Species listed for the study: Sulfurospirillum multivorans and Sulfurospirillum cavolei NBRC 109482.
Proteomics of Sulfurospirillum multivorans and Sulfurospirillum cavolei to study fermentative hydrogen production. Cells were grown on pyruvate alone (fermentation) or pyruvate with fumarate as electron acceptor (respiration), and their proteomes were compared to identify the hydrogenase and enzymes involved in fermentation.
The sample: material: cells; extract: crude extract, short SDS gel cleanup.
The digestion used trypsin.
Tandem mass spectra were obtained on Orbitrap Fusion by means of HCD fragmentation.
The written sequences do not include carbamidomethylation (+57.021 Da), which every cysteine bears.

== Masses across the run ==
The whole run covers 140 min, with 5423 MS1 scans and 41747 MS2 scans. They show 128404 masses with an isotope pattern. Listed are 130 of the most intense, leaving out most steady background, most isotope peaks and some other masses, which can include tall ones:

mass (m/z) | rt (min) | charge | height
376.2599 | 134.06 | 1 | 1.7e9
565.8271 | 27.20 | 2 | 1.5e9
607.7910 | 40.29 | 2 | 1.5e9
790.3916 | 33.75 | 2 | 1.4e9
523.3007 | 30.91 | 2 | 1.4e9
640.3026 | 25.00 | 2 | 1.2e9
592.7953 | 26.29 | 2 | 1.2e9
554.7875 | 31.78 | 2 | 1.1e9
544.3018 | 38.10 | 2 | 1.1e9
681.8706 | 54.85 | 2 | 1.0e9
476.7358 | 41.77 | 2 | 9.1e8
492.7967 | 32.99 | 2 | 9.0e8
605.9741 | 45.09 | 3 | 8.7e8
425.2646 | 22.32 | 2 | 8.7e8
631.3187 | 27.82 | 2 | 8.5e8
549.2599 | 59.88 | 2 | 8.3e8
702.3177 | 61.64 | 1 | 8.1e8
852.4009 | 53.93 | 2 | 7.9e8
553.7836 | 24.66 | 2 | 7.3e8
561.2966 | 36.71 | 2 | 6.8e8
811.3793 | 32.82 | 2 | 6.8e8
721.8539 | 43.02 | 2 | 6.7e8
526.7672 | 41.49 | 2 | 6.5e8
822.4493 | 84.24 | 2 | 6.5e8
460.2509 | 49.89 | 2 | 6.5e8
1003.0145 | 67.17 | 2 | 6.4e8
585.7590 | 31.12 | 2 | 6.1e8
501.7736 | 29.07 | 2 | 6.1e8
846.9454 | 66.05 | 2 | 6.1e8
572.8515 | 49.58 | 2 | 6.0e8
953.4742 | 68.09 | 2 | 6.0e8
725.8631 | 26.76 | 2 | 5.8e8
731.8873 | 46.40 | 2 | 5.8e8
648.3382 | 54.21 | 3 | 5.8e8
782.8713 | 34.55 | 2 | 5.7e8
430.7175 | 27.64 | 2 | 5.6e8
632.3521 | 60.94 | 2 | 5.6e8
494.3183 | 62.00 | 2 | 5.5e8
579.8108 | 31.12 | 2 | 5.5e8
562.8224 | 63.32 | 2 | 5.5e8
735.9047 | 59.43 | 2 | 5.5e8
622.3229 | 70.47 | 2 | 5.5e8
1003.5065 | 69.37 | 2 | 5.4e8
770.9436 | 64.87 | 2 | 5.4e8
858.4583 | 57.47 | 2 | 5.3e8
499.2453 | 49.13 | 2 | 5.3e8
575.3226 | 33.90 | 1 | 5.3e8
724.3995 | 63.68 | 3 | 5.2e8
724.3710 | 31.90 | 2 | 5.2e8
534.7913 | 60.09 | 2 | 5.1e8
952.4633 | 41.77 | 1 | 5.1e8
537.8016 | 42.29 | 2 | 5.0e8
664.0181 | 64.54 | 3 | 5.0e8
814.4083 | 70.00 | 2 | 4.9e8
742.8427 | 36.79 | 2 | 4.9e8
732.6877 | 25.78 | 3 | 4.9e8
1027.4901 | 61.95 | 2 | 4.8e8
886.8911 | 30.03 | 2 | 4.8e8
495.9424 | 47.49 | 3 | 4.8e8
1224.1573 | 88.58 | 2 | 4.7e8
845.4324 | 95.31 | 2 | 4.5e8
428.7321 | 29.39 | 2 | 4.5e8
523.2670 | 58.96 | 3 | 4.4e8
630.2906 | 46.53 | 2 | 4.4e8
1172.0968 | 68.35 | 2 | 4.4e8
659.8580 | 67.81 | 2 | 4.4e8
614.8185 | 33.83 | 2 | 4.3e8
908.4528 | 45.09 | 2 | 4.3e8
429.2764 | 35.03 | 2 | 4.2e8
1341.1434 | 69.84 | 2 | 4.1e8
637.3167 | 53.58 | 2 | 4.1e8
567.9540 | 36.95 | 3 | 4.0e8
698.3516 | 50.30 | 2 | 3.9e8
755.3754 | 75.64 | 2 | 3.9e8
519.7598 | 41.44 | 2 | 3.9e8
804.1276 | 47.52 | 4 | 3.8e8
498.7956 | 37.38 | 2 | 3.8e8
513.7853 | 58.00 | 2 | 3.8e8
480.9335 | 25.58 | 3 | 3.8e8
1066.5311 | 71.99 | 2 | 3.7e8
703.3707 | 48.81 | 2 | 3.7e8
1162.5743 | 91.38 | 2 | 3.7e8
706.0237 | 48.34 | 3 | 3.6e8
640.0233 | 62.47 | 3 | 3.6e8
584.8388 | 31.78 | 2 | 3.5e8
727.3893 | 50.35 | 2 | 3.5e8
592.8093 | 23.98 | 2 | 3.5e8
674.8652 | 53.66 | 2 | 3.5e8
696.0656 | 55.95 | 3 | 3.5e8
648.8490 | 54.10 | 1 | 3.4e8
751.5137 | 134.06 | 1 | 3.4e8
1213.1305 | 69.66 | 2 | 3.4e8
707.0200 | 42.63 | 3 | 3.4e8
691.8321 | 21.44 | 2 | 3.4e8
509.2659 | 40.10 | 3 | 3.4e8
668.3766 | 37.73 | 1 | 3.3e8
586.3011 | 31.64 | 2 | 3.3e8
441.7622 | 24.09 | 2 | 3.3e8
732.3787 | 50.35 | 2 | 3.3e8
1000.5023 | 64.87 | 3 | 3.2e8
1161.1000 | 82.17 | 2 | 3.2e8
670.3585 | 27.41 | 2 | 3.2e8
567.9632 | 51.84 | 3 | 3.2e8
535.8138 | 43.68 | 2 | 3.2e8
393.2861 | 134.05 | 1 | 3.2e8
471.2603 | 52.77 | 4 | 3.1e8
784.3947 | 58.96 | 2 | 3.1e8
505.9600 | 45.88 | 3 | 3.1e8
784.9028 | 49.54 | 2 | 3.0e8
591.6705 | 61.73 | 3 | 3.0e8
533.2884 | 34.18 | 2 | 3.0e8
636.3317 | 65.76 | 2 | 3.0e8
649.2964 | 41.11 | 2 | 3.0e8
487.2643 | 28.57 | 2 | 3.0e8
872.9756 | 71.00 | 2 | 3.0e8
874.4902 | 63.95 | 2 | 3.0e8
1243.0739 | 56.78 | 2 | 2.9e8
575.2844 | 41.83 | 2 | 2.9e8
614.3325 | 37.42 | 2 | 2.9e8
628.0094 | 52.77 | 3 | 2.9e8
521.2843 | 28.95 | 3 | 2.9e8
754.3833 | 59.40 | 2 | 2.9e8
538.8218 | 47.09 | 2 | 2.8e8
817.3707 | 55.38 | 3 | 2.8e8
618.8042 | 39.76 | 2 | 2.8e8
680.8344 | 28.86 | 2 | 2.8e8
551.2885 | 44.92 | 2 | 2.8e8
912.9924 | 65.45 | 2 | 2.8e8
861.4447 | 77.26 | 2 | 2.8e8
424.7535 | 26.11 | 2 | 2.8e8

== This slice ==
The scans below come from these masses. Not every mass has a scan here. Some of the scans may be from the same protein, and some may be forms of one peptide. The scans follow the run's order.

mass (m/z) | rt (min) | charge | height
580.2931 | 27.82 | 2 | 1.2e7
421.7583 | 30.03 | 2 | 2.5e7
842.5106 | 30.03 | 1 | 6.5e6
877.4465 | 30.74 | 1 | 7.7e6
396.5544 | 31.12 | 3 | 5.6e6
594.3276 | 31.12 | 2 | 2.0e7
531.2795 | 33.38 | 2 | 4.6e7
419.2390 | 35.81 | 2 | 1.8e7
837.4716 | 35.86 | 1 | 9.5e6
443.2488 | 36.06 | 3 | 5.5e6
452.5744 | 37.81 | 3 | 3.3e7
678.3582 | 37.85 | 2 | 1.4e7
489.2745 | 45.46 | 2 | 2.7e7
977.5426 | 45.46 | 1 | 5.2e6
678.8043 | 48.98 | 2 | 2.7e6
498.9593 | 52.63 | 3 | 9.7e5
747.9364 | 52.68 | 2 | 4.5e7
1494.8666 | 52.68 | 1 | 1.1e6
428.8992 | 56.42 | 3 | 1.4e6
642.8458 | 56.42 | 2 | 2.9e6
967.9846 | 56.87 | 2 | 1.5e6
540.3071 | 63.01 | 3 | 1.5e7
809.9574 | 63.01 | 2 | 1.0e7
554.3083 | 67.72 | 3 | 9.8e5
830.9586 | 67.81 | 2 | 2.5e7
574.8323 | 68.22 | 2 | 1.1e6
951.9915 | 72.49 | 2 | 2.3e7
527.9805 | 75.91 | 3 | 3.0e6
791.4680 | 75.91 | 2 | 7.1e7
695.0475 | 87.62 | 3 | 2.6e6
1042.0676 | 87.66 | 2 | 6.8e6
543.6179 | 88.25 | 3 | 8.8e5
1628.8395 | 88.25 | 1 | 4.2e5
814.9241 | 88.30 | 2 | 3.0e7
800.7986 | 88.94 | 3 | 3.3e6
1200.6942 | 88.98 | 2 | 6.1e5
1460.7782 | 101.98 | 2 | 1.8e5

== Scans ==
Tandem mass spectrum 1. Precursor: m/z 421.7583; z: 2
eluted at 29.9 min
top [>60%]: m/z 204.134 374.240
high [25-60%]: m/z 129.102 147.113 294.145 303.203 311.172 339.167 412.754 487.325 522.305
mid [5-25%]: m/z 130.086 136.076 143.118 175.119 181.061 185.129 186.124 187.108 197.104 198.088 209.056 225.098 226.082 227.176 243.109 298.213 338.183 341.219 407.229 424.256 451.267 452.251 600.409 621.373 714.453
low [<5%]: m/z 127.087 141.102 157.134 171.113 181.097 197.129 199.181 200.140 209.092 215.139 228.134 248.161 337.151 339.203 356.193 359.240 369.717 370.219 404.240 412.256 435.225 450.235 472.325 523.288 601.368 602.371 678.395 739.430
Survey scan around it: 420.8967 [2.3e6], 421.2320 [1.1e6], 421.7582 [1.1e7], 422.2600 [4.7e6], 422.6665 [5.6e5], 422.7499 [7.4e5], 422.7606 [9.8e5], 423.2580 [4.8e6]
Shortlist: {"QNILAVGK": "almost certain, 99%"}
Protein: Cell shape-determining protein MreB (mreB1, A0AA86DYD0)
Peak labels: y1-18 129.10 | y1-17 130.09 | AV-28 internal 143.12 | y1 147.11 | LA-28 internal 157.13 | AV internal 171.11 | LA internal 185.13 | y2-18 186.12 | y2-17 187.11 | IL-28 internal 199.18 | NI-28 internal 200.14 | y2 204.13 | b2-18 225.10 | b2-17 226.08 | IL internal 227.18 | NI internal 228.13 | b2 243.11 | ILA internal 298.21 | y3 303.20 | b3-18 338.18 | b3-17 339.17 | NIL internal 341.22 | b3 356.19 | y4 374.24 | NILA internal 412.26 | prec-18^2 412.75 | b4-18 451.27 | b4-17 452.25 | y5 487.33 | b5-18 522.31 | b5-17 523.29 | y6 600.41 | b6-18 621.37 | b7-18 678.40 | y7 714.45

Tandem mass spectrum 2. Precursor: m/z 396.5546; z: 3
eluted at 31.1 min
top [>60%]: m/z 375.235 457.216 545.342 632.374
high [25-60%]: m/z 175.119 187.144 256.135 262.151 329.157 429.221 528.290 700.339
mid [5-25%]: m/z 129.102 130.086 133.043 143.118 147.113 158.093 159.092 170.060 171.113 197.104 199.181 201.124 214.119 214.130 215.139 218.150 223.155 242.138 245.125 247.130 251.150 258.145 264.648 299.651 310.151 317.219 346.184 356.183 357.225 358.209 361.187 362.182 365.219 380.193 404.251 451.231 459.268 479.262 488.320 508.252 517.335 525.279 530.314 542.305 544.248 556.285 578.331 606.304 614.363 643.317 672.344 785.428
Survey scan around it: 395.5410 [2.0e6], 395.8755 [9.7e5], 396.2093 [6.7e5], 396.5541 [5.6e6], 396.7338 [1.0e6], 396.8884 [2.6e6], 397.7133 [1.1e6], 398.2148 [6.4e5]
Shortlist: {"GRDQVSGLLSR": "almost certain, 99%"}
Protein: Cell shape-determining protein MreB (mreB1, A0AA86DYD0)
Peak labels: GL-28 internal 143.12 | y1-17 158.09 | GL internal 171.11 | y1 175.12 | b2-17 197.10 | LS internal 201.12 | b2 214.13 | y2-17 245.13 | SGL internal 258.15 | y2 262.15 | b3 329.16 | y3-18 357.23 | y3-17 358.21 | y3 375.24 | a4 429.22 | b4 457.22 | y4 488.32 | a5 528.29 | y5 545.34 | b5 556.29 | y6-18 614.36 | y6 632.37 | b6 643.32 | a7 672.34 | b7 700.34
Probably co-isolated: HLEAGCISGLK, 3+, precursor 395.54. Ions: y1 147.11 | b2 251.15 | y3 317.22 | b3 380.19 | y4 404.25 | b4 451.23 | b5 508.25 | y5 517.34

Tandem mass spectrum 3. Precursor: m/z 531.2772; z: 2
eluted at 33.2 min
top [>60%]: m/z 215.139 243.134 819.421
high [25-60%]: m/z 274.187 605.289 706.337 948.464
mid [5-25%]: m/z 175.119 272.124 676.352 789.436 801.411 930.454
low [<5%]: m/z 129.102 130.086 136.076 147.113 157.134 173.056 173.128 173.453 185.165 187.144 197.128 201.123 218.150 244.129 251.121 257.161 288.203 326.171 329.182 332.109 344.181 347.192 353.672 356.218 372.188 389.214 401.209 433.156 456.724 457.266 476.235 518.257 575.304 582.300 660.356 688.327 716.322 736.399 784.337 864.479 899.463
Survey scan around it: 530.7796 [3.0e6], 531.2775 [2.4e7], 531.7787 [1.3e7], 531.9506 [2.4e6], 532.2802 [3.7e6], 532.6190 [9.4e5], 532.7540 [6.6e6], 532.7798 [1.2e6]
Shortlist: {"IELTSEDVR": "almost certain, 99%"}
Protein: Cell shape-determining protein MreB (mreB1, A0AA86DYD0)
Peak labels: y1 175.12 | a2 215.14 | b2 243.13 | y4-17^2 251.12 | y2-17 257.16 | y2 274.19 | ELT-18 internal 326.17 | SED internal 332.11 | ELT internal 344.18 | y6^2 353.67 | b3 356.22 | y3-17 372.19 | y3 389.21 | y7-18^2 401.21 | TSED internal 433.16 | b4 457.27 | y4 518.26 | y5 605.29 | y6-18 688.33 | y6 706.34 | y7-18 801.41 | y7 819.42 | y8-18 930.45 | y8 948.46

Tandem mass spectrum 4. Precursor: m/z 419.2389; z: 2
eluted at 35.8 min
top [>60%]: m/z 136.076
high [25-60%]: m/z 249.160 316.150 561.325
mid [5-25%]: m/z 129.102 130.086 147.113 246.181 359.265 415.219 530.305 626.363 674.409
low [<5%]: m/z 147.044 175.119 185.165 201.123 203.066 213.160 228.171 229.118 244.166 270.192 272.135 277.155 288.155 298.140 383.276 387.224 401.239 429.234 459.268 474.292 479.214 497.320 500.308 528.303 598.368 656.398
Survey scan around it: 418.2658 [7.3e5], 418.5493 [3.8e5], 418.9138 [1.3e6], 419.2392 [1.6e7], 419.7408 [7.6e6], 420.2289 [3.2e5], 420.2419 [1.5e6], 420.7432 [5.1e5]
Shortlist: {"YLSDIVK": "almost certain, 99%"}
Protein: Cell shape-determining protein MreB (mreB1, A0AA86DYD0)
Peak labels: y1-18 129.10 | y1-17 130.09 | immonium Y 136.08 | y1 147.11 | IV-28 internal 185.17 | LS internal 201.12 | SD internal 203.07 | IV internal 213.16 | y2-18 228.17 | DI internal 229.12 | y2 246.18 | a2 249.16 | b2 277.16 | LSD-18 internal 298.14 | LSD internal 316.15 | y3 359.27 | SDIV internal 415.22 | LSDI internal 429.23 | y4 474.29 | b4 479.21 | y5 561.33 | y6-18 656.40 | y6 674.41

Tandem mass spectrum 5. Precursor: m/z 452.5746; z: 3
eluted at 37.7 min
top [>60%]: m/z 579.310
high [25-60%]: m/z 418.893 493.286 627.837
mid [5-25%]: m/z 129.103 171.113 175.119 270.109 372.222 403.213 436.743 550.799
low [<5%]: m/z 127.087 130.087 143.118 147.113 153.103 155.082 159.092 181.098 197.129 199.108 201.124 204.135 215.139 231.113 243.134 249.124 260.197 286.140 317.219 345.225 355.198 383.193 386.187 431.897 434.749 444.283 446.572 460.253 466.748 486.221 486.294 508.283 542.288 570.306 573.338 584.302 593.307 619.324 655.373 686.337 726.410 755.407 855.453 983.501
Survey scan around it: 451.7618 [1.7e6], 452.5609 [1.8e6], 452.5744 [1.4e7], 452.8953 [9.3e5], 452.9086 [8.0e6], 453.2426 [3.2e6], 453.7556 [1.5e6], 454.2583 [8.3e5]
Shortlist: {"TPGDIEAIRPMR": "almost certain, 99%"}
Protein: Cell shape-determining protein MreB (mreB1, A0AA86DYD0)
Peak labels: PG-28 internal 127.09 | PG internal 155.08 | a2 171.11 | y1 175.12 | b2-18 181.10 | b2 199.11 | IE-28 internal 215.14 | IE internal 243.13 | PGD internal 270.11 | GDI internal 286.14 | y6^2 372.22 | PGDI internal 383.19 | y3-17 386.19 | y3 403.21 | y11^3 418.89 | y7^2 436.74 | prec-18^3 446.57 | y8^2 493.29 | y4-17 542.29 | y9^2 550.80 | y10-18^2 570.31 | y10^2 579.31 | y11-17^2 619.32 | y11^2 627.84 | y5-17 655.37 | y6-17 726.41 | y7-17 855.45
Probably co-isolated: AEKDIEVIDAVR, 3+, precursor 453.25. Ions: y3 345.23 | y4 460.25 | y5 573.34 | b6 686.34

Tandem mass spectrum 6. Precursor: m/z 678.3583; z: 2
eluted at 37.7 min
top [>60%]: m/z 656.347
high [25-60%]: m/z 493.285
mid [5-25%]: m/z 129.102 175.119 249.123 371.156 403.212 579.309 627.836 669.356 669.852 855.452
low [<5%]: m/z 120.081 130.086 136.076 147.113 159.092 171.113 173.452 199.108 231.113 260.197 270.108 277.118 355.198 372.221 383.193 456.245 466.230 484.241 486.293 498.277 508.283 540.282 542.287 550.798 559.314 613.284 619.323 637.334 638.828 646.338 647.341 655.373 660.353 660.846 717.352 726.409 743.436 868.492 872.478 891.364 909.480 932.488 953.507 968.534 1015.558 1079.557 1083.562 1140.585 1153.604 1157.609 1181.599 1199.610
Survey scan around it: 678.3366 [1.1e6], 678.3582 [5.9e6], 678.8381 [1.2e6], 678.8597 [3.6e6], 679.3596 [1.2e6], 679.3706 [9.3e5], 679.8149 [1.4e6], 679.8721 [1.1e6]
Same neutral mass as scan 5, at another charge and at about the same time. Recurring here: that scan's b2, y1, y3, y6^2, y8^2, y9^2, y10^2 and y11^2.
Shortlist: {"TPGDIEAIRPMR": "almost certain, 99%"}
Protein: Cell shape-determining protein MreB (mreB1, A0AA86DYD0)
Peak labels: a2 171.11 | y1 175.12 | b2 199.11 | PGD internal 270.11 | b4 371.16 | y6^2 372.22 | PGDI internal 383.19 | y3 403.21 | a5 456.25 | b5-18 466.23 | b5 484.24 | y8^2 493.29 | y4-17 542.29 | y9^2 550.80 | y4 559.31 | y10^2 579.31 | b6 613.28 | y11-17^2 619.32 | y11^2 627.84 | y5-17 655.37 | prec-18^2 669.36 | prec-17^2 669.85 | y6-17 726.41 | y6 743.44 | y7-17 855.45 | y7 872.48 | b9 953.51 | y8-17 968.53 | y9-17 1083.56 | y10-17 1140.59 | a11 1153.60 | y10 1157.61 | b11 1181.60

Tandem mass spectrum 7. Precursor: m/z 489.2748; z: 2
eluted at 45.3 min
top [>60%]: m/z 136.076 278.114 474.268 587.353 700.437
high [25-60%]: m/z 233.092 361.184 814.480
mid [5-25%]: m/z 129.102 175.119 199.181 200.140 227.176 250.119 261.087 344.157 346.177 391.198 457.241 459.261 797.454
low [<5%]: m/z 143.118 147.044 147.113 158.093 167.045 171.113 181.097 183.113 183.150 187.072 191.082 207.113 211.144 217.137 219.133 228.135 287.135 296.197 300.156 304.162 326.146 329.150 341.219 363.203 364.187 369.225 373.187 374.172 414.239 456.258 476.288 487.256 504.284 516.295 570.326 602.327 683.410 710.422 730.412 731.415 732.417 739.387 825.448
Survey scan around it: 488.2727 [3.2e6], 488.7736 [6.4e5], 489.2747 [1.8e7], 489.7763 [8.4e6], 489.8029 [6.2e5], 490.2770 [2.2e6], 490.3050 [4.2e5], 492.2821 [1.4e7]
Shortlist: {"YNLLIGER": "almost certain, 99%"}
Protein: Cell shape-determining protein MreB (mreB1, A0AA86DYD0)
Peak labels: immonium Y 136.08 | IG-28 internal 143.12 | y1-17 158.09 | IG internal 171.11 | y1 175.12 | GE internal 187.07 | LL-28 internal 199.18 | NL-28 internal 200.14 | LL internal 227.18 | NL internal 228.14 | a2 250.12 | b2-17 261.09 | b2 278.11 | y2-17 287.14 | IGE internal 300.16 | y2 304.16 | NLL internal 341.22 | y3-17 344.16 | y3 361.18 | a3 363.20 | b3-18 373.19 | b3-17 374.17 | b3 391.20 | y4-18 456.26 | y4-17 457.24 | y4 474.27 | a4 476.29 | b4-17 487.26 | b4 504.28 | y5-17 570.33 | y5 587.35 | y6-17 683.41 | y6 700.44 | y7-17 797.45 | y7 814.48

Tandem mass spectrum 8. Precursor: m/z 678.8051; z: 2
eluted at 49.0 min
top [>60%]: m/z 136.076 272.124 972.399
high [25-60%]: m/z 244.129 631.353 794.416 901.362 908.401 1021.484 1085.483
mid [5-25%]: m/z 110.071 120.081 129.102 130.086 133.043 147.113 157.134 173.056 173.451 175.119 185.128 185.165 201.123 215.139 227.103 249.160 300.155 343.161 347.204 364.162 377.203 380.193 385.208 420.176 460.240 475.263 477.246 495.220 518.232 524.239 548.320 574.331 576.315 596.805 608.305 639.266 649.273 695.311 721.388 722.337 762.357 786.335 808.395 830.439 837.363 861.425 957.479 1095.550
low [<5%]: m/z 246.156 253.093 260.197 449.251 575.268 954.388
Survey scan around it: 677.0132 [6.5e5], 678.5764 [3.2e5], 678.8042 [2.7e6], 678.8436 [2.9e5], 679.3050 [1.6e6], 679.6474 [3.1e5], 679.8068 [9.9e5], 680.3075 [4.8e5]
Shortlist: {"DGVIADFDM[Oxidation]TEK": "almost certain, 99%"}
Protein: Cell shape-determining protein MreB (mreB1, A0AA86DYD0)
Peak labels: immonium F 120.08 | y1-18 129.10 | y1-17 130.09 | y1 147.11 | IA-28 internal 157.13 | b2 173.06 | IA internal 185.13 | a3 244.13 | b3 272.12 | IAD internal 300.16 | y3 377.20 | b4 385.21 | y4-64 460.24 | y4 524.24 | y5-64 575.27 | y5 639.27 | y6-64 722.34 | y6 786.34 | y7-64 837.36 | y7 901.36 | y8-64 908.40 | y8-18 954.39 | y8 972.40 | y9-64 1021.48 | y9 1085.48

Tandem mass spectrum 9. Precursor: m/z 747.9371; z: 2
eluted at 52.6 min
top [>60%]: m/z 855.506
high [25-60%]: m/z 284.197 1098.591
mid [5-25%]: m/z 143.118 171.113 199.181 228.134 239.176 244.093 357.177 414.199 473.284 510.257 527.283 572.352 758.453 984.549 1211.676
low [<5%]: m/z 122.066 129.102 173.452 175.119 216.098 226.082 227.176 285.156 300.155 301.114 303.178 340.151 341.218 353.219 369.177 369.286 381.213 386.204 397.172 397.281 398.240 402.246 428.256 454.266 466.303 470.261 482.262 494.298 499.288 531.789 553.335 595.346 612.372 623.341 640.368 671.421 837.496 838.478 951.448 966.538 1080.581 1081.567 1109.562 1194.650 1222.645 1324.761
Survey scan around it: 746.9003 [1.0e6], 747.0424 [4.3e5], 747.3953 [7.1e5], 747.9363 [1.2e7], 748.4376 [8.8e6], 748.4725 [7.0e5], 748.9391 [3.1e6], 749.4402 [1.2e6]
Shortlist: {"GIIINEPSVVAVQR": "almost certain, 99%"}
Protein: Cell shape-determining protein MreB (mreB1, A0AA86DYD0)
Peak labels: a2 143.12 | b2 171.11 | y1 175.12 | II-28 internal 199.18 | NE-28 internal 216.10 | NE-18 internal 226.08 | II internal 227.18 | IN internal 228.13 | NE internal 244.09 | b3 284.20 | y2 303.18 | IIN internal 341.22 | INE internal 357.18 | a4 369.29 | b4 397.28 | VAVQ internal 398.24 | y3 402.25 | y8^2 428.26 | PSVVA internal 454.27 | IINE internal 470.26 | y4 473.28 | b5-17 494.30 | PSVVAV internal 553.34 | y5 572.35 | a6 612.37 | b6-17 623.34 | b6 640.37 | y6 671.42 | y7 758.45 | y8-18 837.50 | y8-17 838.48 | y8 855.51 | y9-18 966.54 | y9 984.55 | y10-18 1080.58 | y10-17 1081.57 | y10 1098.59 | y11-17 1194.65 | y11 1211.68 | y12 1324.76

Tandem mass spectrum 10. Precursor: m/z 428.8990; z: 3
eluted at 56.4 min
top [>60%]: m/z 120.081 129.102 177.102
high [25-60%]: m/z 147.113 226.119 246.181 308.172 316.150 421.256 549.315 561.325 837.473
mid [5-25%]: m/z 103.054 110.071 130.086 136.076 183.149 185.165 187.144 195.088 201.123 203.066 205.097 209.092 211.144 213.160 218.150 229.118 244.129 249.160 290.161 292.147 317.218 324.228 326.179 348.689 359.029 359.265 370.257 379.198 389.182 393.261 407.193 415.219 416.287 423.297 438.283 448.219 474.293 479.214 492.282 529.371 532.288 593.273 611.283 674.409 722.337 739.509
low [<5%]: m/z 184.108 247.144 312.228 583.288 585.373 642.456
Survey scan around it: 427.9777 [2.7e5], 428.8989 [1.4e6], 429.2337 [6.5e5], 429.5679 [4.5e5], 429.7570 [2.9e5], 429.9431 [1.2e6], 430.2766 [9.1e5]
Against scan 4, this peptide measures about 447.21 Da heavier. Recurring here: that scan's y1, y2, y3, y4, y5 and y6.
Shortlist: {"GFDKYLSDIVK": "almost certain, 99%"}
Protein: Cell shape-determining protein MreB (mreB1, A0AA86DYD0)
Peak labels: immonium F 120.08 | y1-18 129.10 | y1-17 130.09 | immonium Y 136.08 | y1 147.11 | a2 177.10 | IV-28 internal 185.17 | LS internal 201.12 | SD internal 203.07 | b2 205.10 | IV internal 213.16 | DI internal 229.12 | DK internal 244.13 | y2 246.18 | LSD internal 316.15 | y3 359.27 | DKY internal 407.19 | SDIV internal 415.22 | b4 448.22 | y4 474.29 | YLSD internal 479.21 | KYLS internal 492.28 | y9-17^2 532.29 | y5 561.33 | a5 583.29 | b5-18 593.27 | b5 611.28 | y6 674.41 | y7 837.47

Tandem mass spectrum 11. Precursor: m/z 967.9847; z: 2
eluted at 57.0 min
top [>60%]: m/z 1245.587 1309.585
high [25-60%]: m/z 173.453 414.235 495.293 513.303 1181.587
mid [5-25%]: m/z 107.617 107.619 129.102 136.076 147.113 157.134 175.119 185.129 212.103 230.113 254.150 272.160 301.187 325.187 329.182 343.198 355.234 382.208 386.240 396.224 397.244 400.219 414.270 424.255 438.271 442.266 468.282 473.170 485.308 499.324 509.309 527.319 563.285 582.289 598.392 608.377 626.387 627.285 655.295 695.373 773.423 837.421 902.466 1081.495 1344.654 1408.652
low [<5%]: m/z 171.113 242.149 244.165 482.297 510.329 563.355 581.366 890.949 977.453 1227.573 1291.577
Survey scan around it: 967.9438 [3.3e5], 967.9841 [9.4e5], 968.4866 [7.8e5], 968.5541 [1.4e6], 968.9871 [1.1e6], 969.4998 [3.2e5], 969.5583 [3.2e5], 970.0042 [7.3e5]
Shortlist: {"IAIGTAVPMDEPISM[Oxidation]M[Oxidation]VK": "highly likely, 90%"}
Protein: Cell shape-determining protein MreB (mreB1, A0AA86DYD0)
Peak labels: y1-18 129.10 | y1 147.11 | a2 157.13 | b2 185.13 | GTA-18 internal 212.10 | GTA internal 230.11 | AIG internal 242.15 | IGT-18 internal 254.15 | IGT internal 272.16 | GTAV internal 329.18 | AIGT internal 343.20 | b4 355.23 | b5-18 438.27 | PMDE internal 473.17 | a6 499.32 | b6-18 509.31 | b6 527.32 | y5-64 563.29 | a7 598.39 | b7-18 608.38 | b7 626.39 | y5 627.29 | y11^2 655.30 | y7-64 773.42 | y7 837.42 | y8-64 902.47 | y9 1081.50 | y11-64 1245.59 | y11-18 1291.58 | y11 1309.59 | y12-64 1344.65 | y12 1408.65

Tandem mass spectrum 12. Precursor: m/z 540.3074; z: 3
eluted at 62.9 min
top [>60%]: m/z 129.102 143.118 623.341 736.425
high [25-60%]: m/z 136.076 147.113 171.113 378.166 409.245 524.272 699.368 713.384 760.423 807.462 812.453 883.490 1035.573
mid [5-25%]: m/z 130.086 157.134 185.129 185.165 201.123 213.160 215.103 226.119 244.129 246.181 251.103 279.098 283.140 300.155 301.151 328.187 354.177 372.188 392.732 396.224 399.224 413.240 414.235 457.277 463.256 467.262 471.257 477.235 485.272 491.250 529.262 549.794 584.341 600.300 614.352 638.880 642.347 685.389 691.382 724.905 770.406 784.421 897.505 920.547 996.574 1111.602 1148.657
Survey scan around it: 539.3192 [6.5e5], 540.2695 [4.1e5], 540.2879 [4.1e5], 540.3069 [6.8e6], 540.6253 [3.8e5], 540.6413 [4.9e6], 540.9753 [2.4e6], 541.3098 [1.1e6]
Shortlist: {"VAGDKIDLAIVDYVK": "almost certain, 99%"}
Protein: Cell shape-determining protein MreB (mreB1, A0AA86DYD0)
Peak labels: y1-18 129.10 | y1-17 130.09 | immonium Y 136.08 | a2 143.12 | y1 147.11 | LA-28 internal 157.13 | b2 171.11 | LA internal 185.13 | IV-28 internal 185.17 | IV internal 213.16 | VD internal 215.10 | DK internal 244.13 | y2 246.18 | DY-28 internal 251.10 | DY internal 279.10 | DLA internal 300.16 | GDK internal 301.15 | IVD internal 328.19 | AGDK internal 372.19 | VDY internal 378.17 | AIVD internal 399.22 | y3 409.25 | IDLA internal 413.24 | GDKI internal 414.24 | b5 471.26 | VDYV internal 477.24 | IVDY internal 491.25 | y4 524.27 | b6 584.34 | y5 623.34 | y11^2 638.88 | b7 699.37 | y13^2 724.91 | y6 736.43 | y14^2 760.42 | y7 807.46 | b8 812.45 | b9 883.49 | y8 920.55 | b10 996.57 | y9 1035.57 | y10 1148.66

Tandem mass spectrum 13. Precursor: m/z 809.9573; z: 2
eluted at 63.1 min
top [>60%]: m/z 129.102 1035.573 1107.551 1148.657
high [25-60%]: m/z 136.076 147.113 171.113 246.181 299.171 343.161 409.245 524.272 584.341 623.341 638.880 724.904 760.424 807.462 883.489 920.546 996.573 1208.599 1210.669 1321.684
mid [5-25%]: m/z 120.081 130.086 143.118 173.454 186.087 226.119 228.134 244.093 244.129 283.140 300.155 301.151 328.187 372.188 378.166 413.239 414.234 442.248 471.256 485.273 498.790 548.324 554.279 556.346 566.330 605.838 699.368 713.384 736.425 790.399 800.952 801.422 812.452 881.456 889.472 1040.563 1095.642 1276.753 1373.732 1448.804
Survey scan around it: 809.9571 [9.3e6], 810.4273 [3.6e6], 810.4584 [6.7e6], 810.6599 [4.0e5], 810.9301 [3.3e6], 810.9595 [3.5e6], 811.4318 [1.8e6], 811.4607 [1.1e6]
Same neutral mass as scan 12, in a different charge state and at about the same time. Shared peaks include scan 12's y6, y7, y8, y9, y10, y11^2, y13^2 and y14^2.
Shortlist: {"VAGDKIDLAIVDYVK": "almost certain, 99%"}
Protein: Cell shape-determining protein MreB (mreB1, A0AA86DYD0)
Peak labels: y1-18 129.10 | y1-17 130.09 | immonium Y 136.08 | a2 143.12 | y1 147.11 | b2 171.11 | b3 228.13 | AGD internal 244.09 | DK internal 244.13 | y2 246.18 | DLA internal 300.16 | GDK internal 301.15 | IVD internal 328.19 | b4 343.16 | AGDK internal 372.19 | VDY internal 378.17 | y3 409.25 | IDLA internal 413.24 | GDKI internal 414.23 | b9^2 442.25 | b5 471.26 | b10^2 498.79 | y4 524.27 | b11^2 548.32 | a6 556.35 | b6-18 566.33 | b6 584.34 | b12^2 605.84 | y5 623.34 | y11^2 638.88 | b7 699.37 | y13^2 724.90 | y6 736.43 | y14^2 760.42 | prec-18^2 800.95 | y7 807.46 | b8 812.45 | b9 883.49 | y8 920.55 | b10 996.57 | y9 1035.57 | b11 1095.64 | y10 1148.66 | b12 1210.67 | y11 1276.75 | b13 1373.73 | y13 1448.80

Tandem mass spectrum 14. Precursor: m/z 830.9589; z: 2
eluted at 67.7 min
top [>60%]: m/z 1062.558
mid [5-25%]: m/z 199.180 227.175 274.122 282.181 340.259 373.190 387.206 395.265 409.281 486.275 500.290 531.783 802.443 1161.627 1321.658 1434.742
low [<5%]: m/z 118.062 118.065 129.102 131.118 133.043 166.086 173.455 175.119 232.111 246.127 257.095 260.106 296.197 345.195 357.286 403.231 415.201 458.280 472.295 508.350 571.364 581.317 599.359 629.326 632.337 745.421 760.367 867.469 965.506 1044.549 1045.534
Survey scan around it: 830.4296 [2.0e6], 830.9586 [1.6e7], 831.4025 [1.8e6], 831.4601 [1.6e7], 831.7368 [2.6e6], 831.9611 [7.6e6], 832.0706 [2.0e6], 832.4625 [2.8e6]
Shortlist: {"IIICVPYGLTQVER": "almost certain, 99%"}
Protein: Cell shape-determining protein MreB (mreB1, A0AA86DYD0)
Peak labels: immonium C(cam) 133.04 | y1 175.12 | a2 199.18 | b2 227.18 | CV-28 internal 232.11 | IC-28 internal 246.13 | CV internal 260.11 | IC internal 274.12 | b3 340.26 | ICV internal 373.19 | IIC internal 387.21 | y3 403.23 | a4 472.30 | IICV internal 486.28 | b4 500.29 | y9^2 531.78 | a5 571.36 | y10^2 581.32 | b5 599.36 | y5 632.34 | y6 745.42 | y7 802.44 | y8 965.51 | y9-18 1044.55 | y9-17 1045.53 | y9 1062.56 | y10 1161.63 | y11 1321.66 | y12 1434.74

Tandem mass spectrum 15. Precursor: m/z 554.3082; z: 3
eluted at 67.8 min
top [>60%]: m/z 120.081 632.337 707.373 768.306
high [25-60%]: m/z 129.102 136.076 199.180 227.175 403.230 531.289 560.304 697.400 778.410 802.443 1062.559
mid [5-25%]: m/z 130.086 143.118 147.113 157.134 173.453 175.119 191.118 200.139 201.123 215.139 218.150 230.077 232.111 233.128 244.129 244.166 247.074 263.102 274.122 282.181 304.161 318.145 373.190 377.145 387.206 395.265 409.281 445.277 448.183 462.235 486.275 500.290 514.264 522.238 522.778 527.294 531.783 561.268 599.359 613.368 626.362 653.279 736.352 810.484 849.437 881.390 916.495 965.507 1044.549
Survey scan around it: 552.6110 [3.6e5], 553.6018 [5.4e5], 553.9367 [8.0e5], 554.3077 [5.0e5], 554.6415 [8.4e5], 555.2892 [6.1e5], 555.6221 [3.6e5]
The same neutral mass as scan 14, at another charge and at about the same time. The peaks in common include scan 14's b5, y1, y3, y5, y7, y8, y9 and y9^2.
Shortlist: {"IIICVPYGLTQVER": "almost certain, 99%"}
Protein: Cell shape-determining protein MreB (mreB1, A0AA86DYD0)
Peak labels: immonium Y 136.08 | y1 175.12 | a2 199.18 | b2 227.18 | y2 304.16 | PYG internal 318.15 | ICV internal 373.19 | IIC internal 387.21 | y3 403.23 | IICV internal 486.28 | b4 500.29 | y4-17 514.26 | y9-18^2 522.78 | y4 531.29 | y9^2 531.78 | b5 599.36 | y5 632.34 | y7 802.44 | b8 916.50 | y8 965.51 | y9-18 1044.55 | y9 1062.56
Probably co-isolated: KDFMMDIAFDNIAK, 3+, precursor 553.60. Ions: y1 147.11 | y2 218.15 | b2 244.13 | y4 445.28 | b4 522.24 | y5 560.30 | b5 653.28 | y6 707.37 | b6 768.31 | y7 778.41 | b7 881.39

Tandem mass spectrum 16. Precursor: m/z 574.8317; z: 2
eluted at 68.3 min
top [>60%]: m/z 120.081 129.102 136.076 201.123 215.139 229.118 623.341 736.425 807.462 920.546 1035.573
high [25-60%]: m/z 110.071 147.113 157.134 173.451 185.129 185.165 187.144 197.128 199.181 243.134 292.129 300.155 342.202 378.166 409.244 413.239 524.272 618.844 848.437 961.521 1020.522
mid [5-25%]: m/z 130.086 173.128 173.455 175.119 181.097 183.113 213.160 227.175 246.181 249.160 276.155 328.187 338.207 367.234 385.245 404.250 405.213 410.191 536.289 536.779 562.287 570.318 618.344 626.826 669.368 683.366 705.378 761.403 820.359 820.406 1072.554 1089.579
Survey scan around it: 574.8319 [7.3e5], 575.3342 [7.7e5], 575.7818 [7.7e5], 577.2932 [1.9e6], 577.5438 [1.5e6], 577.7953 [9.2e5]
Against scan 13, this peptide measures about 470.25 Da lighter. Recurring here: scan 13's y2, y3, y4, y5, y6, y7, y8 and y9. Moved by the same mass: that scan's b7 to 229.12 (b2 here), b8 to 342.20 (b3 here), b9 to 413.24 (b4 here).
Shortlist: {"IDLAIVDYVK": "almost certain, 99%"}
Protein: Cell shape-determining protein MreB (mreB1, A0AA86DYD0)
Peak labels: y1-18 129.10 | y1-17 130.09 | immonium Y 136.08 | y1 147.11 | LA-28 internal 157.13 | LA internal 185.13 | IV-28 internal 185.17 | a2 201.12 | IV internal 213.16 | b2 229.12 | y2 246.18 | DLA internal 300.16 | IVD internal 328.19 | b3 342.20 | VDY internal 378.17 | a4 385.25 | y3 409.24 | b4 413.24 | y4 524.27 | y5 623.34 | y6 736.43 | y7 807.46 | y8 920.55 | y9 1035.57
Probably co-isolated: ELLLYQLSDELKEK, 3+, precursor 574.32. Ions: b2 243.13 | y2 276.16 | y3 404.25 | y6 761.40 | y7 848.44 | y8 961.52 | y9 1089.58

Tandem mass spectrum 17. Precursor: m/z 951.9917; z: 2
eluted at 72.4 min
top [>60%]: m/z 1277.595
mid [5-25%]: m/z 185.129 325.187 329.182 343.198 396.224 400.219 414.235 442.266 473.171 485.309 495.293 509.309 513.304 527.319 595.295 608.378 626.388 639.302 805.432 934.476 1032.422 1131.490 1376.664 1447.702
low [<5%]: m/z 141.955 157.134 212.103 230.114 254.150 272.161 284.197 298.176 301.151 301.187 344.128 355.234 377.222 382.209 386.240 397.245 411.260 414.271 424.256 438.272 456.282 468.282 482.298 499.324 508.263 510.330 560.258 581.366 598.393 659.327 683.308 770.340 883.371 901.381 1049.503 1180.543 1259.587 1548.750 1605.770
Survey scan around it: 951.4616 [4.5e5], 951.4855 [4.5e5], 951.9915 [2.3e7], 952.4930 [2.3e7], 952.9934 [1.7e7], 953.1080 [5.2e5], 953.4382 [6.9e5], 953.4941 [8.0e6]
Relative to scan 11, this peptide measures about 31.99 Da lighter. Shared peaks include that scan's b2, b4, b6 and b7. Shifted by that mass, divided by the ion's charge: that scan's y5 to 595.30, y7 to 805.43, y9 to 1049.50, y11 to 1277.60, y11^2 to 639.30.
Shortlist: {"IAIGTAVPMDEPISMMVK": "almost certain, 99%"}
Protein: Cell shape-determining protein MreB (mreB1, A0AA86DYD0)
Peak labels: a2 157.13 | b2 185.13 | GTA-18 internal 212.10 | GTA internal 230.11 | IGT-18 internal 254.15 | IGT internal 272.16 | PIS internal 298.18 | GTAV internal 329.18 | AIGT internal 343.20 | PMD internal 344.13 | b4 355.23 | y3 377.22 | b5-18 438.27 | b5 456.28 | PMDE internal 473.17 | a6 499.32 | y4 508.26 | b6-18 509.31 | b6 527.32 | PISMM internal 560.26 | y5 595.30 | a7 598.39 | b7-18 608.38 | b7 626.39 | y11^2 639.30 | PISMMV internal 659.33 | PMDEPI internal 683.31 | y7 805.43 | y8 934.48 | y9 1049.50 | y10 1180.54 | y11-18 1259.59 | y11 1277.60 | y12 1376.66 | y13 1447.70 | y14 1548.75 | y15 1605.77

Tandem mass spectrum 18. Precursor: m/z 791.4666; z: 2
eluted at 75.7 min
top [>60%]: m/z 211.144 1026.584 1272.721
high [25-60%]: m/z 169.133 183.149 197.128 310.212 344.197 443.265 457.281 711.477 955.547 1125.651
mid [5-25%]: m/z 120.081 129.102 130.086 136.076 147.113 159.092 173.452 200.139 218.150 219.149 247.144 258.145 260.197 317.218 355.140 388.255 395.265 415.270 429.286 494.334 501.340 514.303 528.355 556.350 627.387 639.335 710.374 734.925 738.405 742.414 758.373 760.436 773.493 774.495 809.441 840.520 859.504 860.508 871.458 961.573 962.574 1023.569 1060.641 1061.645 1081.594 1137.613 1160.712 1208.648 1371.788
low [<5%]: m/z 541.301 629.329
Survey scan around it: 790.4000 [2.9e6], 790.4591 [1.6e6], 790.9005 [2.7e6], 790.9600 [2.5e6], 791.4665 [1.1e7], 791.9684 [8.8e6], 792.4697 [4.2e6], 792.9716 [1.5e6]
Shortlist: {"LPVFVADEPLLAVAK": "almost certain, 99%"}
Protein: Cell shape-determining protein MreB (mreB1, A0AA86DYD0)
Peak labels: immonium F 120.08 | y1-18 129.10 | y1-17 130.09 | y1 147.11 | PV-28 internal 169.13 | a2 183.15 | PV internal 197.13 | y2-18 200.14 | b2 211.14 | y2 218.15 | VF-28 internal 219.15 | VF internal 247.14 | b3 310.21 | y3 317.22 | PVF internal 344.20 | y4 388.26 | PLLA internal 395.27 | a4 429.29 | PVFV internal 443.27 | b4 457.28 | PLLAV internal 494.33 | y5 501.34 | PVFVA internal 514.30 | a5 528.36 | b5 556.35 | b6 627.39 | PVFVAD internal 629.33 | y7 711.48 | y14^2 734.93 | b7 742.41 | y8 840.52 | b8 871.46 | y9 955.55 | y10 1026.58 | b10 1081.59 | y11 1125.65 | y12 1272.72 | y13 1371.79

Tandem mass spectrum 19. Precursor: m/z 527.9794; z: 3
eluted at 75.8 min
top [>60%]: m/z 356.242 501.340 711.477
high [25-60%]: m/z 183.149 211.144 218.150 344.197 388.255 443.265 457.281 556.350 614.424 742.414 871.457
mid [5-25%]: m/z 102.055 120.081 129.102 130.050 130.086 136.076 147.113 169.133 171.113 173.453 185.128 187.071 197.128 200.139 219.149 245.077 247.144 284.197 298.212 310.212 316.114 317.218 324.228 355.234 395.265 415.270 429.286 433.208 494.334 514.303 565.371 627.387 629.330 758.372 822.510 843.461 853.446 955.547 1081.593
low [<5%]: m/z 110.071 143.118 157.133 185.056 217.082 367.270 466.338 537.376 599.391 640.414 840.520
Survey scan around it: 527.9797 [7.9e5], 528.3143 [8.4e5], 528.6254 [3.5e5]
Same neutral mass as scan 18, in a different charge state and at about the same time. Recurring here: scan 18's y1, y2, y3, y4, y5, y7, y8 and y9.
Shortlist: {"LPVFVADEPLLAVAK": "highly likely, 95%"}
Protein: Cell shape-determining protein MreB (mreB1, A0AA86DYD0)
Peak labels: immonium E 102.06 | immonium F 120.08 | y1-18 129.10 | y1-17 130.09 | VA-28 internal 143.12 | y1 147.11 | LA-28 internal 157.13 | PV-28 internal 169.13 | VA internal 171.11 | a2 183.15 | LA internal 185.13 | AD internal 187.07 | PV internal 197.13 | y2-18 200.14 | b2 211.14 | DE-28 internal 217.08 | y2 218.15 | VF-28 internal 219.15 | DE internal 245.08 | VF internal 247.14 | LAV internal 284.20 | LLA internal 298.21 | b3 310.21 | ADE internal 316.11 | y3 317.22 | PLL internal 324.23 | PVF internal 344.20 | LAVA internal 355.23 | y7^2 356.24 | y4 388.26 | PLLA internal 395.27 | a4 429.29 | FVAD internal 433.21 | PVFV internal 443.27 | b4 457.28 | PLLAV internal 494.33 | y5 501.34 | PVFVA internal 514.30 | b5 556.35 | PLLAVA internal 565.37 | a6 599.39 | y6 614.42 | b6 627.39 | PVFVAD internal 629.33 | y7 711.48 | b7 742.41 | y8-18 822.51 | y8 840.52 | a8 843.46 | b8-18 853.45 | b8 871.46 | y9 955.55 | b10 1081.59

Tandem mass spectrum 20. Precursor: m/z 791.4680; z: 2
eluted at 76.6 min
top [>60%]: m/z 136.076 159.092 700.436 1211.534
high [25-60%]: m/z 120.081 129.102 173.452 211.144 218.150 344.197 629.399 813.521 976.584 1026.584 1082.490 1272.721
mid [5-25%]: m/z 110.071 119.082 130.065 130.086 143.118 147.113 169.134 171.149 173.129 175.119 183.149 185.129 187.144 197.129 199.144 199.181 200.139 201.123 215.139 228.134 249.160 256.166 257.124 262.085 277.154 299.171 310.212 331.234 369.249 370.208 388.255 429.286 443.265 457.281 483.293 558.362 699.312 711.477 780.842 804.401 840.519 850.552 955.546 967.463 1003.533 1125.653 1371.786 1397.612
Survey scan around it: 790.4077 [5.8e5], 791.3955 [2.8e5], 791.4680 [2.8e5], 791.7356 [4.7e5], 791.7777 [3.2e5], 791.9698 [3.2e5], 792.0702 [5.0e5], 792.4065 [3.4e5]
The same precursor as scan 18. The peaks in common include that scan's y4, y7, y8, y9, y10, y11, y12 and y13.
Shortlist: {"LPVFVADEPLLAVAK": "almost certain, 99%"}
Protein: Cell shape-determining protein MreB (mreB1, A0AA86DYD0)
Peak labels: immonium F 120.08 | y1-18 129.10 | y1-17 130.09 | y1 147.11 | a2 183.15 | y2-18 200.14 | y2-17 201.12 | b2 211.14 | y2 218.15 | b3 310.21 | PVF internal 344.20 | y4 388.26 | a4 429.29 | PVFV internal 443.27 | b4 457.28 | y7 711.48 | y8 840.52 | y9 955.55 | y10 1026.58 | y11 1125.65 | y12 1272.72 | y13 1371.79

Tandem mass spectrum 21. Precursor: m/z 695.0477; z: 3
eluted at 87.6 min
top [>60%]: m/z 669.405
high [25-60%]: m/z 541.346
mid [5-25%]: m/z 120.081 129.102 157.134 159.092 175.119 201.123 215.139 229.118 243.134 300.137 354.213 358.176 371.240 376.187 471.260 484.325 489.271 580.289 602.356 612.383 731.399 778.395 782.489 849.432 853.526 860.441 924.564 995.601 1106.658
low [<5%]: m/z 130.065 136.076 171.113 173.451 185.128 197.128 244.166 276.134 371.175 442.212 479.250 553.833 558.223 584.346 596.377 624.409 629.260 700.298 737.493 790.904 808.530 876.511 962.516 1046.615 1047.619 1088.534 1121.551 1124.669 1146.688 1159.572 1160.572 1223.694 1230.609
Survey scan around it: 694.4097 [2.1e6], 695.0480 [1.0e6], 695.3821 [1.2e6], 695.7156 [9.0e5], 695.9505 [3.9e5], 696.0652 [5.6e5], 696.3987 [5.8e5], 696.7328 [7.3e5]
Shortlist: {"EVFLIEEPMAAAIGAGLPVR": "almost certain, 99%"}
Protein: Cell shape-determining protein MreB (mreB1, A0AA86DYD0)
Peak labels: immonium F 120.08 | AI-28 internal 157.13 | IG internal 171.11 | y1 175.12 | AI internal 185.13 | PV internal 197.13 | a2 201.12 | IE-28 internal 215.14 | b2 229.12 | IE internal 243.13 | PMA internal 300.14 | y3-17 354.21 | b3-18 358.18 | PMAA internal 371.18 | y3 371.24 | b3 376.19 | PMAAA internal 442.21 | b4-18 471.26 | y4 484.33 | b4 489.27 | y5 541.35 | b5-18 584.35 | b5 602.36 | y6 612.38 | y7 669.41 | b6 731.40 | y8 782.49 | y9 853.53 | b7 860.44 | y10 924.56 | y11 995.60 | b9 1088.53 | b10 1159.57 | b10 M+1 1160.57 | y13 1223.69 | b11 1230.61

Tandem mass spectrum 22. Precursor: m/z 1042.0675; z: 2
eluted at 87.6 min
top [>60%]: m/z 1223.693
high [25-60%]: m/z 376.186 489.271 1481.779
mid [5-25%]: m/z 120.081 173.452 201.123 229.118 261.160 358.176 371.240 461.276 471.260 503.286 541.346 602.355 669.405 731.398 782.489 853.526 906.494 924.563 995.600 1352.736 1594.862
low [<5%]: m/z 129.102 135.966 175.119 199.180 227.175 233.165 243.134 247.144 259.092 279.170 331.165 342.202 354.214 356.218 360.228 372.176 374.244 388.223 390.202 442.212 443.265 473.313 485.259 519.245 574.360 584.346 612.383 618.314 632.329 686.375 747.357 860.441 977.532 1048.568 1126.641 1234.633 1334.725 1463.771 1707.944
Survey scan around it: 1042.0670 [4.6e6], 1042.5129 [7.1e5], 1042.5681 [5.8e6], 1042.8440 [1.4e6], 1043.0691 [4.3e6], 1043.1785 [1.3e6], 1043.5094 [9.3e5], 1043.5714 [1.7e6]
Same neutral mass as scan 21, in a different charge state and at about the same time. The peaks in common include scan 21's y5, y6, y7, y8, y9, y10, y11 and y13.
Shortlist: {"EVFLIEEPMAAAIGAGLPVR": "almost certain, 99%"}
Protein: Cell shape-determining protein MreB (mreB1, A0AA86DYD0)
Peak labels: immonium F 120.08 | y1 175.12 | LI-28 internal 199.18 | a2 201.12 | LI internal 227.18 | b2 229.12 | FL-28 internal 233.17 | IE internal 243.13 | VF internal 247.14 | EE internal 259.09 | FL internal 261.16 | y3-17 354.21 | LIE internal 356.22 | b3-18 358.18 | VFL internal 360.23 | y3 371.24 | IEE internal 372.18 | FLI internal 374.24 | b3 376.19 | PMAAA internal 442.21 | a4 461.28 | b4-18 471.26 | VFLI internal 473.31 | LIEE internal 485.26 | b4 489.27 | FLIE internal 503.29 | y5 541.35 | a5 574.36 | b5-18 584.35 | b5 602.36 | y6 612.38 | y7 669.41 | b6 731.40 | y8 782.49 | y9 853.53 | b7 860.44 | y10 924.56 | y11 995.60 | y12 1126.64 | y13 1223.69 | y14-18 1334.73 | y14 1352.74 | y15-18 1463.77 | y15 1481.78 | y16 1594.86 | y17 1707.94

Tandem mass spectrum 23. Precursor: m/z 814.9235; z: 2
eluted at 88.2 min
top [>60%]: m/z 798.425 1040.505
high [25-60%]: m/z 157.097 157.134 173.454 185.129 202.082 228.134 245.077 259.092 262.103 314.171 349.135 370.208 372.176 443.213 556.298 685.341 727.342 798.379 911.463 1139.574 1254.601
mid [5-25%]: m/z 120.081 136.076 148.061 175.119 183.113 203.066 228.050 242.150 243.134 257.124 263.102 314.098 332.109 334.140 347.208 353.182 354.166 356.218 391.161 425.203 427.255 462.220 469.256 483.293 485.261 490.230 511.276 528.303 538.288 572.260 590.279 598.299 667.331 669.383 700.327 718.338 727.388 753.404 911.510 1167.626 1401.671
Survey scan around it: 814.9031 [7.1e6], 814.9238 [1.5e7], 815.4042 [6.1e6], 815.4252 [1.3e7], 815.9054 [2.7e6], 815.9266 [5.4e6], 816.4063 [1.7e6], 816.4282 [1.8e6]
Shortlist: {"ALEEIELLQQLSNE": "almost certain, 99%"}
Protein: Cell shape-determining protein MreB (mreB1, A0AA86DYD0)
Peak labels: y1 148.06 | a2 157.13 | b2 185.13 | y2-17 245.08 | y2 262.10 | b3 314.17 | y3-17 332.11 | y3 349.14 | LEE-18 internal 354.17 | IEL internal 356.22 | LQQ internal 370.21 | LEE internal 372.18 | b4-18 425.20 | b4 443.21 | y4 462.22 | LLQQ internal 483.29 | LEEI internal 485.26 | a5 528.30 | b5-18 538.29 | b5 556.30 | y5 590.28 | b6-18 667.33 | b6 685.34 | y6-18 700.33 | y6 718.34 | b7 798.43 | b8 911.51 | b10 1167.63
Probably co-isolated: VGAFDVELAEEFFR, 2+, precursor 814.90. Ions: b2 157.10 | y1 175.12 | b3 228.13 | y3 469.26 | b5 490.23 | y4 598.30 | y5 727.34 | y6 798.38 | y7 911.46 | y8 1040.51 | y9 1139.57 | y10 1254.60 | y11 1401.67

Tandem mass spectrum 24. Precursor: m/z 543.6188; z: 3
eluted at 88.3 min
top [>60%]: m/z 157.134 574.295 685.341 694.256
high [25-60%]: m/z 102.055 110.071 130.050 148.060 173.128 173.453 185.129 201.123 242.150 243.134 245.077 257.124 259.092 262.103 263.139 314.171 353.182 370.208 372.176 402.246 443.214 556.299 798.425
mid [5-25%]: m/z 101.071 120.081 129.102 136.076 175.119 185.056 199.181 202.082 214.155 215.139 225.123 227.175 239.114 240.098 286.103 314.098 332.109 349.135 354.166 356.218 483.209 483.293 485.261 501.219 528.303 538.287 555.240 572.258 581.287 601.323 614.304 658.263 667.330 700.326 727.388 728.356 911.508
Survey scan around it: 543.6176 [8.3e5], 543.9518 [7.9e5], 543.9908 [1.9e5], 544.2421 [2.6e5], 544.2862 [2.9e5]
Same neutral mass as scan 23, in a different charge state and at about the same time. Shared peaks include scan 23's b4, b5, b6, b7, b8, y1, y2 and y3.
Shortlist: {"ALEEIELLQQLSNE": "almost certain, 99%"}
Protein: Cell shape-determining protein MreB (mreB1, A0AA86DYD0)
Peak labels: immonium Q 101.07 | immonium E 102.06 | y1-18 130.05 | y1 148.06 | a2 157.13 | b2 185.13 | y2-17 245.08 | y2 262.10 | b3 314.17 | y3-17 332.11 | y3 349.14 | LEE-18 internal 354.17 | IEL internal 356.22 | LQQ internal 370.21 | LEE internal 372.18 | b4 443.21 | LLQQ internal 483.29 | LEEI internal 485.26 | EEIE internal 501.22 | a5 528.30 | b5-18 538.29 | b5 556.30 | b6-18 667.33 | b6 685.34 | y6-18 700.33 | b7 798.43 | b8 911.51

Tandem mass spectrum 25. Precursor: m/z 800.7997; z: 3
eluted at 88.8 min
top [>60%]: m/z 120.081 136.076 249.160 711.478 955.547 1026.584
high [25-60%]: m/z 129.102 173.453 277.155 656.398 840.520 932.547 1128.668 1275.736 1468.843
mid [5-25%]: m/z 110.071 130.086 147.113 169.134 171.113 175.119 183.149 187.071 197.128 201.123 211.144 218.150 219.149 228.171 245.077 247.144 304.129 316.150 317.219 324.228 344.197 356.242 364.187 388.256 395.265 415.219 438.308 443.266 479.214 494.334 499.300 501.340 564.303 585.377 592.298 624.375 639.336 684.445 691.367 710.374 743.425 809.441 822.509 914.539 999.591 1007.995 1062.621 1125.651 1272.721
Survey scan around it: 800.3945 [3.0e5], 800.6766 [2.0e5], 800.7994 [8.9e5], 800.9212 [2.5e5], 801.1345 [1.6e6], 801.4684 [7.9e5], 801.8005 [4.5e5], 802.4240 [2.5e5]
Compared with scan 20, this peptide measures about 818.46 Da heavier. Recurring here: scan 20's y2, y4, y7, y8, y9, y10, y11 and y12. Moved by the same mass: scan 20's b3 to 1128.67 (b10 here), b4 to 1275.74 (b11 here).
Shortlist: {"YLSDIVKLPVFVADEPLLAVAK": "almost certain, 99%"}
Protein: Cell shape-determining protein MreB (mreB1, A0AA86DYD0)
Peak labels: immonium F 120.08 | y1-18 129.10 | y1-17 130.09 | immonium Y 136.08 | y1 147.11 | PV-28 internal 169.13 | VA internal 171.11 | LP-28 internal 183.15 | AD internal 187.07 | PV internal 197.13 | y2-17 201.12 | LP internal 211.14 | y2 218.15 | VF-28 internal 219.15 | VK internal 228.17 | DE internal 245.08 | VF internal 247.14 | a2 249.16 | b2 277.16 | LSD internal 316.15 | y3 317.22 | PLL internal 324.23 | PVF internal 344.20 | y7^2 356.24 | b3 364.19 | y4 388.26 | PLLA internal 395.27 | SDIV internal 415.22 | VKLP internal 438.31 | PVFV internal 443.27 | b4 479.21 | PLLAV internal 494.33 | y5 501.34 | a5 564.30 | b5 592.30 | b6 691.37 | y7 711.48 | y8-18 822.51 | y8 840.52 | b8-18 914.54 | b8 932.55 | y9 955.55 | y10 1026.58 | y20^2 1062.62 | y11 1125.65 | b10 1128.67 | y12 1272.72 | b11 1275.74 | y14 1468.84

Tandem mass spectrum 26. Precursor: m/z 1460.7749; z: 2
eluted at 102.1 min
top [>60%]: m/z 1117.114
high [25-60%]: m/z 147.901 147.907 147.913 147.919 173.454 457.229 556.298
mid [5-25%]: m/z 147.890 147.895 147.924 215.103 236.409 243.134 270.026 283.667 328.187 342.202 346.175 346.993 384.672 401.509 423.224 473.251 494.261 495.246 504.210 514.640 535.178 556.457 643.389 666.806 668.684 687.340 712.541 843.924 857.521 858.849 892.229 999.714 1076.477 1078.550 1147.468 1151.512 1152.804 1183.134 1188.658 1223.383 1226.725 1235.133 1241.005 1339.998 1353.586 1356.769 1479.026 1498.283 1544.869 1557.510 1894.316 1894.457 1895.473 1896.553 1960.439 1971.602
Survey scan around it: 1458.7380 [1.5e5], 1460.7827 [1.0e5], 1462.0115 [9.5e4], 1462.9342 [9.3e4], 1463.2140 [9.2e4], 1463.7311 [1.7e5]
Shortlist: {"DVLEVMPPDLAGDIVENGVVLTGGGALIR at M+1": "more likely than not, 75%", "DVLEVMPPDLAGDIVEN[Deamidated]GVVLTGGGALIR": "less likely, 15%"}
Deamidation and a 13C precursor both add about 1 Da.
Protein: Cell shape-determining protein MreB (mreB1, A0AA86DYD0)
Peak labels under the best match: b2 215.10 | b3 328.19 | VLE internal 342.20 | PPDL internal 423.22 | b4 457.23 | PPDLA internal 494.26 | b5 556.30 | y7 643.39 | b6 687.34 | y9 857.52 | y23^2 1117.11 | y13 1226.73

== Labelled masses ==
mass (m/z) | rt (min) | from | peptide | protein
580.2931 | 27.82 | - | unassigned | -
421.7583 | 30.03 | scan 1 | QNILAVGK | mreB1
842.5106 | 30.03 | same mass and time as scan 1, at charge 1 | QNILAVGK | mreB1
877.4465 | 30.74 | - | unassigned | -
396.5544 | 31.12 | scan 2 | GRDQVSGLLSR | mreB1
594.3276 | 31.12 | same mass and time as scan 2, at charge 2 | GRDQVSGLLSR | mreB1
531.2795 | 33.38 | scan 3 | IELTSEDVR | mreB1
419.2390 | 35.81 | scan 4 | YLSDIVK | mreB1
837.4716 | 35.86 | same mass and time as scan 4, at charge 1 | YLSDIVK | mreB1
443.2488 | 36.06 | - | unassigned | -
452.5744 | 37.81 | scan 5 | TPGDIEAIRPMR | mreB1
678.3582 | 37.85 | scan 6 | TPGDIEAIRPMR | mreB1
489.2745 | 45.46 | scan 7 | YNLLIGER | mreB1
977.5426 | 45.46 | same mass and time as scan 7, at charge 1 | YNLLIGER | mreB1
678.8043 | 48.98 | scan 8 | DGVIADFDM[Oxidation]TEK | mreB1
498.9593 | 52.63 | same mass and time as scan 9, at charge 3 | GIIINEPSVVAVQR | mreB1
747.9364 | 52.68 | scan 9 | GIIINEPSVVAVQR | mreB1
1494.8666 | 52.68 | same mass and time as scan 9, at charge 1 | GIIINEPSVVAVQR | mreB1
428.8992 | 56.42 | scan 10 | GFDKYLSDIVK | mreB1
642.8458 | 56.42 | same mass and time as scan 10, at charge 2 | GFDKYLSDIVK | mreB1
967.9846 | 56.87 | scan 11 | IAIGTAVPMDEPISM[Oxidation]M[Oxidation]VK | mreB1
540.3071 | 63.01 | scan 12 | VAGDKIDLAIVDYVK | mreB1
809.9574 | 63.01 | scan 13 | VAGDKIDLAIVDYVK | mreB1
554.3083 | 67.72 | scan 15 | IIICVPYGLTQVER | mreB1
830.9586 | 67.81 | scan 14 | IIICVPYGLTQVER | mreB1
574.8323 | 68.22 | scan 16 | IDLAIVDYVK | mreB1
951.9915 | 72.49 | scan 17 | IAIGTAVPMDEPISMMVK | mreB1
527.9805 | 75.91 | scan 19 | LPVFVADEPLLAVAK | mreB1
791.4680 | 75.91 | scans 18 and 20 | LPVFVADEPLLAVAK | mreB1
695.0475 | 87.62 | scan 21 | EVFLIEEPMAAAIGAGLPVR | mreB1
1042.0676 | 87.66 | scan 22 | EVFLIEEPMAAAIGAGLPVR | mreB1
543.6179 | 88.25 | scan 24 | ALEEIELLQQLSNE | mreB1
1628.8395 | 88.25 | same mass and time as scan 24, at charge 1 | ALEEIELLQQLSNE | mreB1
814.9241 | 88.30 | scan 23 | ALEEIELLQQLSNE | mreB1
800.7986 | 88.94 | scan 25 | YLSDIVKLPVFVADEPLLAVAK | mreB1
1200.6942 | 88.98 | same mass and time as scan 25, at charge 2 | YLSDIVKLPVFVADEPLLAVAK | mreB1
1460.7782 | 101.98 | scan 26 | DVLEVMPPDLAGDIVENGVVLTGGGALIR at M+1 (uncertain) | mreB1

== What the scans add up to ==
- Scans 1, 2, 3, 4, 5, 6, 7, 8, 9, 10, 11, 12, 13, 14, 15, 16, 17, 18, 19, 20, 21, 22, 23, 24, 25 and 26: 18 peptides of Cell shape-determining protein MreB (mreB1, A0AA86DYD0). These scans cover residues 31-44, 50-57, 66-89, 109-122, 136-155, 188-202, 205-212, 219-256, 272-326 and 331-344 of its 344 residues.